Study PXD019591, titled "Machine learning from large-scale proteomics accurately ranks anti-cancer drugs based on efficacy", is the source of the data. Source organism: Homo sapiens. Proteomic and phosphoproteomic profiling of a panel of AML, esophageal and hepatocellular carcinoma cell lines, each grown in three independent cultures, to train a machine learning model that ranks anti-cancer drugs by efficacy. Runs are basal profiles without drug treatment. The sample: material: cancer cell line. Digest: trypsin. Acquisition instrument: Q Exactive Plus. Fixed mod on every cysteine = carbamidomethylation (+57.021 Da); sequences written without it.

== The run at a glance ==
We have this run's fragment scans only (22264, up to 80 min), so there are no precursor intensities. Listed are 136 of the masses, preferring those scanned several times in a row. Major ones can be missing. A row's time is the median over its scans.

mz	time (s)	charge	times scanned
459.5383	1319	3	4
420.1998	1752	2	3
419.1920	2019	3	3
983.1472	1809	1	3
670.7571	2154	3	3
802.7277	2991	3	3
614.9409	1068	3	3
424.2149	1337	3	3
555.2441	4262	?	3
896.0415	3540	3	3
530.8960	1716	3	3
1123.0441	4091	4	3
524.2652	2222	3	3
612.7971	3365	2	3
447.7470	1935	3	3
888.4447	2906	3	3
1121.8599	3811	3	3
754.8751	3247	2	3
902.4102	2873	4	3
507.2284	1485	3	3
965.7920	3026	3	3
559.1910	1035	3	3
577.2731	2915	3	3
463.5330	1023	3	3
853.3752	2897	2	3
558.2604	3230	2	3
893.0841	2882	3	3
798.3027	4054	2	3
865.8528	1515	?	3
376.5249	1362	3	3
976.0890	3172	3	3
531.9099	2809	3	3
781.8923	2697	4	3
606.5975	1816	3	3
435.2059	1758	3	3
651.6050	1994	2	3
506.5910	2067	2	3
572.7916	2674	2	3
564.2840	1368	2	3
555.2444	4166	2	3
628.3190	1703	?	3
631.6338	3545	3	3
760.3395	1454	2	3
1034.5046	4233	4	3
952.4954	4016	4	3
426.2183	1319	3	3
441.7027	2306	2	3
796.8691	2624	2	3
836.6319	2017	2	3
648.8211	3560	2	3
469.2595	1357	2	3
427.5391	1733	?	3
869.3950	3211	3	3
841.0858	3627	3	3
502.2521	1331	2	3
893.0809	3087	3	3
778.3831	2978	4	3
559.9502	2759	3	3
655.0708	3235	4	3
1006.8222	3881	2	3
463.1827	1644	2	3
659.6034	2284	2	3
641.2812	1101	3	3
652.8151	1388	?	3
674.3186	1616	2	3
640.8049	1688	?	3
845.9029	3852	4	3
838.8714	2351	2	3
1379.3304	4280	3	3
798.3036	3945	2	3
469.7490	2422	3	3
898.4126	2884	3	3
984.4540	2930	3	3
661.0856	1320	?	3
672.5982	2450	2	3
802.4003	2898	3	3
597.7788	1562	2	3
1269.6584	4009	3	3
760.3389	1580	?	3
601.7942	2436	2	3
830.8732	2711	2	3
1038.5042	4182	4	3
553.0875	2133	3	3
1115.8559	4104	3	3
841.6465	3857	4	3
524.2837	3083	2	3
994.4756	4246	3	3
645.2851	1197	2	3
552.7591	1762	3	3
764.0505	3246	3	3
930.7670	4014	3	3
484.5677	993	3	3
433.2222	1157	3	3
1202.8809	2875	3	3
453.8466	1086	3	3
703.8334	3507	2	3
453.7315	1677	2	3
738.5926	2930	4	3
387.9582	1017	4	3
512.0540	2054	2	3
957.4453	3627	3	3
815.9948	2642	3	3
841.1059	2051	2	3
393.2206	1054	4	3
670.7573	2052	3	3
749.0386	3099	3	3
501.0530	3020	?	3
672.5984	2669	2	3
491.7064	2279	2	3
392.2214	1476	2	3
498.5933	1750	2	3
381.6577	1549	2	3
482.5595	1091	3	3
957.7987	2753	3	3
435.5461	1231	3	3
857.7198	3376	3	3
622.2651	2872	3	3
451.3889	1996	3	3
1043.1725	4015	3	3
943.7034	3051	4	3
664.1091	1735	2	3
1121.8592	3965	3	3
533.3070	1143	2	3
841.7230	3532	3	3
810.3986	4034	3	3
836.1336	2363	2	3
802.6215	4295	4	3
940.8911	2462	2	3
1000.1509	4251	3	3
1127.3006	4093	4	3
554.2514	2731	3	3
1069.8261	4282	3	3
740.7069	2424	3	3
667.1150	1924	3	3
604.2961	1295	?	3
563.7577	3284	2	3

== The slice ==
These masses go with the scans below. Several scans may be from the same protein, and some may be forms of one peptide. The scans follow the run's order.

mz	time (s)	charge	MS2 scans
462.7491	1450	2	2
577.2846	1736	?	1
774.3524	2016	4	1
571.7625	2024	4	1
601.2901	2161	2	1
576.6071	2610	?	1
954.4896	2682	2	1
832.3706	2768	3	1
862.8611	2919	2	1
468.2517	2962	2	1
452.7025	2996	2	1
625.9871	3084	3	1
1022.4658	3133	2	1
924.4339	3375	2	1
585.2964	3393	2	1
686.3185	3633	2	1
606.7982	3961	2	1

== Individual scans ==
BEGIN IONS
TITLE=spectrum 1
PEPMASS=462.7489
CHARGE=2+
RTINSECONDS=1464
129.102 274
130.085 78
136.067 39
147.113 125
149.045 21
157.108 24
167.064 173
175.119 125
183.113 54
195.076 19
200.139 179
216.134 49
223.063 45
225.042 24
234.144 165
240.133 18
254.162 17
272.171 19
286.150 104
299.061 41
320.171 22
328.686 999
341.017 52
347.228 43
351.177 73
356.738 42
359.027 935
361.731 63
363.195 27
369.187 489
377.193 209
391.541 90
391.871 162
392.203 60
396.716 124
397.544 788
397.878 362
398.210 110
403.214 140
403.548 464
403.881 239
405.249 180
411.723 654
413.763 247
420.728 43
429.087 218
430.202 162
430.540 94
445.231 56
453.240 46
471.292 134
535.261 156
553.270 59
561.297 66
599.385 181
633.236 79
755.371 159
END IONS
First choice: unassigned

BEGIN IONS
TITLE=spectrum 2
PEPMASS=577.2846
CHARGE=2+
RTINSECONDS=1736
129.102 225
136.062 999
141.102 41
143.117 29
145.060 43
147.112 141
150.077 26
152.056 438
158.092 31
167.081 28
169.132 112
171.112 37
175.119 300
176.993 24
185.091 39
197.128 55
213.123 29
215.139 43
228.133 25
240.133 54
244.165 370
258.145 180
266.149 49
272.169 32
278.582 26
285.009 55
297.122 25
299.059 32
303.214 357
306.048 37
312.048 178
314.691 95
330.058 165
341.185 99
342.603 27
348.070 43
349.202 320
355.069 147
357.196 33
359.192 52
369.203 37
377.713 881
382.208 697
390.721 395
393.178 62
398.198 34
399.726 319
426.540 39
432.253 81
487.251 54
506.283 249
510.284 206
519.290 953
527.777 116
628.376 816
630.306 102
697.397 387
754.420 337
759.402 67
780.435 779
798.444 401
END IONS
First choice: SGITS[Phospho]PVEKR
Chance of being right: 99%
Could also be: -
Assignments:
175.119 → y1
303.214 → y2
432.253 → y3
628.376 → y5
314.691 → y5 2+
145.060 → b2
258.145 → b3
359.192 → b4
158.092 → y1-NH3
697.397 → y6-H3PO4
349.202 → y6-H3PO4 2+
798.444 → y7-H3PO4
399.726 → y7-H3PO4 2+
240.133 → b3-H2O
341.185 → b4-H2O

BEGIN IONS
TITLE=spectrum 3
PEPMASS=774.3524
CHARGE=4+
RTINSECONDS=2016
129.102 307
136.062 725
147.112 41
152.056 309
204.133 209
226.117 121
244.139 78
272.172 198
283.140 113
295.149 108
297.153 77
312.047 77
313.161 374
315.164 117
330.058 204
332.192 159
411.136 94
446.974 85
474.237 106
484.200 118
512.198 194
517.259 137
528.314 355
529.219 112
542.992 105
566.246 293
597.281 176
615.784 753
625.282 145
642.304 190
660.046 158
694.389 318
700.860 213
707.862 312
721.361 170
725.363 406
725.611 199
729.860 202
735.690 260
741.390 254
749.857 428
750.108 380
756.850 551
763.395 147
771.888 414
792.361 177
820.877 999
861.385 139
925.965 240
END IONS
First choice: not identified

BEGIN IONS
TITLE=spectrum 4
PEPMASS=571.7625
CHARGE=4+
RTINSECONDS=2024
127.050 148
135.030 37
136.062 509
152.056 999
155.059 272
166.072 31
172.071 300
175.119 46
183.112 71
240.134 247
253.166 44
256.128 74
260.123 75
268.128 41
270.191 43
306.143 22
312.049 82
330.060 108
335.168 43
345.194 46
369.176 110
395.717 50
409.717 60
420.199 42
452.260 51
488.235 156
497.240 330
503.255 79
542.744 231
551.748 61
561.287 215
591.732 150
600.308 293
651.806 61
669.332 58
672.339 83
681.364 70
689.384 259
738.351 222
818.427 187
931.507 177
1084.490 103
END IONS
First choice: GNLELRPGGAHPGTCS[Phospho]PSRPGS
Chance of being right: 90%
Could also be: -
Assignments:
260.123 → y3
503.255 → y5
600.308 → y6
591.732 → y11 2+
172.071 → b2
669.332 → y7-H3PO4
335.168 → y7-H3PO4 2+
1084.490 → y11-H3PO4
542.744 → y11-H3PO4 2+
268.128 → b3-NH3
256.128 → int. PGT
420.199 → int. PGGAH

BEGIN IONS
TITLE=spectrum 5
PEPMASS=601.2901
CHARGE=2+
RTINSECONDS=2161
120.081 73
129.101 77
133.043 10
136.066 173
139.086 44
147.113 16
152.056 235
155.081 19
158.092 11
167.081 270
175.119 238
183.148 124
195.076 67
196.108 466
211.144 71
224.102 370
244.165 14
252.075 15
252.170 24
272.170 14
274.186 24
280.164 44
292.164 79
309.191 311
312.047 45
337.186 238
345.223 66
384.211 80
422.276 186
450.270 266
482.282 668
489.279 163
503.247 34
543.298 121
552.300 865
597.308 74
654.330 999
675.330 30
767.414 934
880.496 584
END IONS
First choice: GS[Phospho]PLLGDHAVR
Chance of being right: 99%
Could also be: -
Assignments:
175.119 → y1
274.186 → y2
345.223 → y3
482.282 → y4
597.308 → y5
654.330 → y6
767.414 → y7
384.211 → y7 2+
880.496 → y8
489.279 → y9 2+
158.092 → y1-NH3
224.102 → b3-H3PO4
337.186 → b4-H3PO4
450.270 → b5-H3PO4
552.300 → prec-H3PO4 2+
183.148 → int. PL-CO
211.144 → int. PL

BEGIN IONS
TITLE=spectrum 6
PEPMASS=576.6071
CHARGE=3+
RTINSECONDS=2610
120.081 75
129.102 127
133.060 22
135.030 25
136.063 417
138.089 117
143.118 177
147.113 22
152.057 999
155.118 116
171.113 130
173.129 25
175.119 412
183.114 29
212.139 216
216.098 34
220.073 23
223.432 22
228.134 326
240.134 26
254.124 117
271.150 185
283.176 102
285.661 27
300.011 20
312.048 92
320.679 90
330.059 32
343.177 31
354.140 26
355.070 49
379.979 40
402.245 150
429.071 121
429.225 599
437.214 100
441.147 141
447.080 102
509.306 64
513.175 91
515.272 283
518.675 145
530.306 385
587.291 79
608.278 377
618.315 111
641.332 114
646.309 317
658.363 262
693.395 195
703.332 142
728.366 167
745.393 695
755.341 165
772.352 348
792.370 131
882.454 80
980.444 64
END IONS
First choice: NRPFMGS[Phospho]ISQQNIR
Chance of being right: 99%
Could also be: -
Assignments:
175.119 → y1
402.245 → y3
530.306 → y4
658.363 → y5
745.393 → y6
271.150 → b2
515.272 → b4
646.309 → b5
703.332 → b6
641.332 → y5-NH3
728.366 → y6-NH3
254.124 → b2-NH3
772.352 → b7-H3PO4
618.315 → a5
120.081 → imm(F)

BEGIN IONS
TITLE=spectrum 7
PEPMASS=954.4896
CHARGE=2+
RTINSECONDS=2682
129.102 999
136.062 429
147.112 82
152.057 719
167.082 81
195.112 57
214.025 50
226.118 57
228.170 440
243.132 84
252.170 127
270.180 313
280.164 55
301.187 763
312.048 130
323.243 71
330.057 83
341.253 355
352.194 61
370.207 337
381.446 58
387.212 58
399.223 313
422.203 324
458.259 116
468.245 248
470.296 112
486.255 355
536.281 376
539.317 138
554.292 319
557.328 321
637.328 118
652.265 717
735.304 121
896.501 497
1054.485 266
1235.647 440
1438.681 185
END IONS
First choice: VKLESPTVSTLTPSS[Phospho]PGK
Chance of being right: 95%
Could also be: -
Assignments:
147.112 → y1
301.187 → y3
652.265 → y6
1054.485 → y10
1438.681 → y14
228.170 → b2
341.253 → b3
470.296 → b4
557.328 → b5
129.102 → y1-H2O
370.207 → y4-H3PO4
554.292 → y6-H3PO4
735.304 → y7-H2O
323.243 → b3-H2O
539.317 → b5-H2O
243.132 → int. LE
399.223 → int. LTPS
458.259 → int. KLES
486.255 → int. PTVST

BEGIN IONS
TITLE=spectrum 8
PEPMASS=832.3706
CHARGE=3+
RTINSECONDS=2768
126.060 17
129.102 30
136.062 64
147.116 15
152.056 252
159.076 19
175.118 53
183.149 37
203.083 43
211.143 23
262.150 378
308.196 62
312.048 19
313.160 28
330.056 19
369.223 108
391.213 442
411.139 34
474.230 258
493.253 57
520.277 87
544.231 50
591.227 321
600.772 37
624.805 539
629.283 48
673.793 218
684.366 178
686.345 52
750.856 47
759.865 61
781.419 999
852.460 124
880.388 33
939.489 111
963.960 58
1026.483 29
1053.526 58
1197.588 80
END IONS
First choice: SRS[Phospho]PT[Phospho]PPSSAGLGSNSAPPIPDSR
Chance of being right: 60%
Could also be: S[Phospho]RSPT[Phospho]PPSSAGLGSNSAPPIPDSR [20%]; SRS[Phospho]PTPPSS[Phospho]AGLGSNSAPPIPDSR [5%]; SRS[Phospho]PTPPS[Phospho]SAGLGSNSAPPIPDSR [5%]
Too few site-determining ions to place the modification firmly.
Assignments, assuming the first:
175.118 → y1
262.150 → y2
474.230 → y4
684.366 → y6
781.419 → y7
391.213 → y7 2+
852.460 → y8
939.489 → y9
1053.526 → y10
1197.588 → y12
411.139 → b3
313.160 → b3-H3PO4
591.227 → b5-H3PO4
544.231 → b11-H3PO4 2+
600.772 → b12-H3PO4 2+
629.283 → b13-H3PO4 2+
159.076 → int. SA
183.149 → int. PI-CO
211.143 → int. PI
308.196 → int. PPI
520.277 → int. PPIPD

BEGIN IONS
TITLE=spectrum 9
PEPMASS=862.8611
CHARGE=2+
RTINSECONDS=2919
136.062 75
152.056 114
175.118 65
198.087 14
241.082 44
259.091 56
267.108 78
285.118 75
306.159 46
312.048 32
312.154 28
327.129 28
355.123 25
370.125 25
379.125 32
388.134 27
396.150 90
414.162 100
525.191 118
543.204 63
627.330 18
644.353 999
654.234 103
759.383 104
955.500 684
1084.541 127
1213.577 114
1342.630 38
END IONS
First choice: S[Phospho]SQEEEPVDPQLMR
Chance of being right: 55%
Could also be: SS[Phospho]QEEEPVDPQLMR [45%]
Too few site-determining ions to place the modification firmly.
Assignments, assuming the first:
175.118 → y1
306.159 → y2
644.353 → y5
759.383 → y6
955.500 → y8
1084.541 → y9
1213.577 → y10
1342.630 → y11
627.330 → y5-NH3
285.118 → b3-H3PO4
414.162 → b4-H3PO4
543.204 → b5-H3PO4
241.082 → int. EE-H2O
259.091 → int. EE
312.154 → int. PVD
370.125 → int. EEE-H2O
388.134 → int. EEE

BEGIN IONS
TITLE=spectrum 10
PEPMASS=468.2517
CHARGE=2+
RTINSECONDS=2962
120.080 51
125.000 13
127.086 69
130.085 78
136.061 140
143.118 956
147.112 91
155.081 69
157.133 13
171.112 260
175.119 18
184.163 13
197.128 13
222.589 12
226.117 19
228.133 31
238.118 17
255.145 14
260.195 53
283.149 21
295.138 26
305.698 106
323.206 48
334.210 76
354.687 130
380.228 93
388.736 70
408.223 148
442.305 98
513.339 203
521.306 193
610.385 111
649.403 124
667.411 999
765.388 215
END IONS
First choice: AVGPAS[Phospho]ILK
Chance of being right: 95%
Could also be: -
Assignments:
147.112 → y1
260.195 → y2
354.687 → y6 2+
765.388 → y7
171.112 → b2
228.133 → b3
130.085 → y1-NH3
442.305 → y4-H3PO4
513.339 → y5-H3PO4
610.385 → y6-H3PO4
305.698 → y6-H3PO4 2+
667.411 → y7-H3PO4
334.210 → y7-H3PO4 2+
143.118 → a2
127.086 → int. GP-CO
155.081 → int. GP
226.117 → int. GPA

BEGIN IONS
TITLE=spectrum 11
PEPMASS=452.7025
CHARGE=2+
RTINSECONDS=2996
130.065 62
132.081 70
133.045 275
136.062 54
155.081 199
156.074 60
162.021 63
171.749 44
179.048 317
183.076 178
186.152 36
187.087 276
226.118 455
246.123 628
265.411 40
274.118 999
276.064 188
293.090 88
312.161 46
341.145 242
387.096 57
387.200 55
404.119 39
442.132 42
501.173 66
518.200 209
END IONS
First choice: SWLPQNC
Chance of being right: 95%
Could also be: -
Assignments:
179.048 → y1
293.090 → y2
518.200 → y4
274.118 → b2
387.200 → b3
276.064 → y2-NH3
404.119 → y3-NH3
501.173 → y4-NH3
246.123 → a2
226.118 → int. PQ

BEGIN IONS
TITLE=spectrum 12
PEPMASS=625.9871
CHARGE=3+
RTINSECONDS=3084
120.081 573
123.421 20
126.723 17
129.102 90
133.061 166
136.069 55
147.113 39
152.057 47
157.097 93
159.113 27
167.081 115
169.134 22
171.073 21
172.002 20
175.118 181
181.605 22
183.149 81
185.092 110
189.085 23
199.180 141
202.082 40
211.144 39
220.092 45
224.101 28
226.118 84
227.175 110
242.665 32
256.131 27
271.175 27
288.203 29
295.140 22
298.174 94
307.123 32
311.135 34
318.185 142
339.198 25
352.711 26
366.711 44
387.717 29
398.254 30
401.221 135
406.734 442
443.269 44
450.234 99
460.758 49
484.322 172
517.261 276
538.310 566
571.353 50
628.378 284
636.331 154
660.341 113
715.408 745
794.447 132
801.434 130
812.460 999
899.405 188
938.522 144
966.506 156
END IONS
First choice: GALRAS[Phospho]PPSFPSGSPVLR
Chance of being right: 99%
Could also be: -
Assignments:
175.118 → y1
288.203 → y2
484.322 → y4
242.665 → y4 2+
571.353 → y5
628.378 → y6
715.408 → y7
812.460 → y8
406.734 → y8 2+
398.254 → b4
271.175 → y2-NH3
794.447 → y8-H2O
538.310 → b6-H3PO4
318.185 → b7-H3PO4 2+
366.711 → b8-H3PO4 2+
899.405 → b9-H2O
966.506 → b10-H3PO4
157.097 → int. PS-CO
167.081 → int. PS-H2O
185.092 → int. PS
120.081 → imm(F)

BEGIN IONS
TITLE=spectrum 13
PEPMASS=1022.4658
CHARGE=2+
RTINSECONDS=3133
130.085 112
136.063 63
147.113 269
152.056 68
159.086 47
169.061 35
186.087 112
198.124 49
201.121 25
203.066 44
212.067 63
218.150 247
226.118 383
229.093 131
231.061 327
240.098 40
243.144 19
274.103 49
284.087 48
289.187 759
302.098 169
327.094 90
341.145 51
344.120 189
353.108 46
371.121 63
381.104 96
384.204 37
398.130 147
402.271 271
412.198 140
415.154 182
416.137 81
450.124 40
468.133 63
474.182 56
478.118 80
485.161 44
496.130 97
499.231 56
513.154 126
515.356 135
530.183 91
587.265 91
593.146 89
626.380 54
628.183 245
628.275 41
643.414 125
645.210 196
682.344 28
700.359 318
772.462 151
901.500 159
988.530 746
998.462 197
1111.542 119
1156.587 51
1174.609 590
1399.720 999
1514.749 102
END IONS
First choice: DDANNDPQWSEEQLIAAK
Chance of being right: 99%
Could also be: -
Assignments:
147.113 → y1
218.150 → y2
289.187 → y3
402.271 → y4
515.356 → y5
643.414 → y6
772.462 → y7
901.500 → y8
988.530 → y9
1174.609 → y10
1399.720 → y12
700.359 → y12 2+
1514.749 → y13
231.061 → b2
302.098 → b3
416.137 → b4
530.183 → b5
645.210 → b6
130.085 → y1-NH3
201.121 → y2-NH3
626.380 → y6-NH3
284.087 → b3-H2O
398.130 → b4-H2O
513.154 → b5-NH3
628.183 → b6-NH3
203.066 → a2
274.103 → a3
186.087 → int. AN
198.124 → int. PQ-CO
226.118 → int. PQ
229.093 → int. NN
341.145 → int. DPQ
344.120 → int. NND
412.198 → int. PQW
415.154 → int. DANN
474.182 → int. SEEQ
499.231 → int. PQWS
628.275 → int. PQWSE

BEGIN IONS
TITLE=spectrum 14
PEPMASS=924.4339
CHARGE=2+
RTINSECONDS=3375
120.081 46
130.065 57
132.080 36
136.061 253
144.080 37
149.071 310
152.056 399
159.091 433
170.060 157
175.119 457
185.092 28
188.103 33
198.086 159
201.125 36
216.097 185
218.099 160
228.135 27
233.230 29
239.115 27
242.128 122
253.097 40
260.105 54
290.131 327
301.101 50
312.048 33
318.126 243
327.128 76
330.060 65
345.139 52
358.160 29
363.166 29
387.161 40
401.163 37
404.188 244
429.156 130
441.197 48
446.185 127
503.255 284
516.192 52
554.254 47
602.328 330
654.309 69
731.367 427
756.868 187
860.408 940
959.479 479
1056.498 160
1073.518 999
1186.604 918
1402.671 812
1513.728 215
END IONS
First choice: WMQSELNVEEVVNDR
Chance of being right: 99%
Could also be: -
Assignments:
175.119 → y1
404.188 → y3
503.255 → y4
602.328 → y5
731.367 → y6
860.408 → y7
959.479 → y8
1073.518 → y9
1186.604 → y10
1402.671 → y12
318.126 → b2
446.185 → b3
387.161 → y3-NH3
1056.498 → y9-NH3
756.868 → y13-H2O 2+
429.156 → b3-NH3
516.192 → b4-NH3
290.131 → a2
188.103 → int. QS-CO
198.086 → int. QS-H2O
216.097 → int. QS
228.135 → int. LN
260.105 → int. MQ
327.128 → int. QSE-H2O
345.139 → int. QSE
358.160 → int. VEE
159.091 → imm(W)

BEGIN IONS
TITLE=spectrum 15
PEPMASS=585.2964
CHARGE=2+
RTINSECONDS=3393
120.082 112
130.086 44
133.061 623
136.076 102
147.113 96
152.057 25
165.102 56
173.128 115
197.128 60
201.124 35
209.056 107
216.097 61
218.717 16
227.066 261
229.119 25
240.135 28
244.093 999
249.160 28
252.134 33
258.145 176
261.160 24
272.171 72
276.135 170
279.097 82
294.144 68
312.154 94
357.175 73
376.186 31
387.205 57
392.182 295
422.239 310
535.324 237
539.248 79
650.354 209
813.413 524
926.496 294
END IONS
First choice: DQIYDIFQK
Chance of being right: 99%
Could also be: -
Assignments:
147.113 → y1
422.239 → y3
535.324 → y4
650.354 → y5
813.413 → y6
926.496 → y7
244.093 → b2
357.175 → b3
130.086 → y1-NH3
258.145 → y2-NH3
227.066 → b2-NH3
216.097 → a2
201.124 → int. DI-CO
229.119 → int. DI
261.160 → int. IF
276.135 → int. FQ
279.097 → int. YD
376.186 → int. DIF
392.182 → int. IYD
539.248 → int. YDIF
120.082 → imm(F)
136.076 → imm(Y)

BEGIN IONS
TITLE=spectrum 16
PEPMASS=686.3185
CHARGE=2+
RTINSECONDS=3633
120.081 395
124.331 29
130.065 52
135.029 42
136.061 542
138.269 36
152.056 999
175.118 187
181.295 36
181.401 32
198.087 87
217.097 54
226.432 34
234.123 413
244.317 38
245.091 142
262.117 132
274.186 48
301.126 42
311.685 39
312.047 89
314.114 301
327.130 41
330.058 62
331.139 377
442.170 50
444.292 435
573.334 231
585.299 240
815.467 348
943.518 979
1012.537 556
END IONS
First choice: NFS[Phospho]GAELEGLVR
Chance of being right: 99%
Could also be: -
Assignments:
175.118 → y1
274.186 → y2
444.292 → y4
573.334 → y5
815.467 → y7
943.518 → y9
262.117 → b2
1012.537 → y10-H3PO4
245.091 → b2-NH3
331.139 → b3-H3PO4
234.123 → a2
120.081 → imm(F)

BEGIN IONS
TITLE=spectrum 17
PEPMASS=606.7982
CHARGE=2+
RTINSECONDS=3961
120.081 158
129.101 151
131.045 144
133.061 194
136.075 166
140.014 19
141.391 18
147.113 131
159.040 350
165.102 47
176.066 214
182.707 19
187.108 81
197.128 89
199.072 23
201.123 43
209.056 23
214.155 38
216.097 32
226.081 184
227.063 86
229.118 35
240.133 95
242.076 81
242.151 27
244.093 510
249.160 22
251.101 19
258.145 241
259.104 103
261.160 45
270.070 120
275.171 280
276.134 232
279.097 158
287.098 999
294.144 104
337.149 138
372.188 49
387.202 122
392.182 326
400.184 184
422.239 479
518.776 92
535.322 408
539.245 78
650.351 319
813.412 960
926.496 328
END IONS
Relative to scan 15, this peptide measures about 43.00 Da heavier. The peaks in common include that scan's y1, y3, y4, y5, y6 and y7. Moved by the same mass: scan 15's b2 to 287.098, b3 to 400.184.
First choice: [Carbamyl]-DQIYDIFQK
Chance of being right: 90%
Could also be: -
Assignments:
147.113 → y1
275.171 → y2
422.239 → y3
535.322 → y4
650.351 → y5
813.412 → y6
926.496 → y7
159.040 → b1
287.098 → b2
400.184 → b3
129.101 → y1-H2O
258.145 → y2-NH3
518.776 → y8-H2O 2+
270.070 → b2-NH3
131.045 → a1
259.104 → a2
372.188 → a3
201.123 → int. DI-CO
214.155 → int. QI-CO
229.118 → int. DI
242.151 → int. QI
251.101 → int. YD-CO
261.160 → int. IF
276.134 → int. FQ
279.097 → int. YD
392.182 → int. IYD
539.245 → int. YDIF
120.081 → imm(F)
136.075 → imm(Y)

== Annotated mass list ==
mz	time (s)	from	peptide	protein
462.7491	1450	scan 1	unknown	-
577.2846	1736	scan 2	SGITS[Phospho]PVEKR	KMT2D
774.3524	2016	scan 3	unknown	-
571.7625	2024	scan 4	GNLELRPGGAHPGTCS[Phospho]PSRPGS	CDK5RAP2
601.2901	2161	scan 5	GS[Phospho]PLLGDHAVR	FAM117A
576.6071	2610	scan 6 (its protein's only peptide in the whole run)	NRPFMGS[Phospho]ISQQNIR	PIH1D1 (rests on one peptide)
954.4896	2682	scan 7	VKLESPTVSTLTPSS[Phospho]PGK	PYCR2
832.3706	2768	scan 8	SRS[Phospho]PT[Phospho]PPSSAGLGSNSAPPIPDSR (site uncertain)	CHERP
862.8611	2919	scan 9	S[Phospho]SQEEEPVDPQLMR (site uncertain)	PBX2
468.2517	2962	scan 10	AVGPAS[Phospho]ILK	ZRANB2
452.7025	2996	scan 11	SWLPQNC	PAICS
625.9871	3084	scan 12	GALRAS[Phospho]PPSFPSGSPVLR	FAM117A
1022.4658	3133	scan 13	DDANNDPQWSEEQLIAAK	PAICS
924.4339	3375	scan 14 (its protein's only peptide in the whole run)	WMQSELNVEEVVNDR	MIX23 (rests on one peptide)
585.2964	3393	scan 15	DQIYDIFQK	EIF4A1
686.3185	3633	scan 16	NFS[Phospho]GAELEGLVR	NSF
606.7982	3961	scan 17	[Carbamyl]-DQIYDIFQK	EIF4A1

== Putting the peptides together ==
- Scans 5 and 12: 2 peptides of Protein FAM117A (FAM117A, Q9C073). These scans cover residues 177-205 of its 453 residues.
- Scans 11 and 13: 2 peptides of Bifunctional phosphoribosylaminoimidazole carboxylase/phosphoribosylaminoimidazole succinocarboxamide synthetase (PAICS, P22234). These scans cover residues 132-149 and 179-185 of its 425 residues.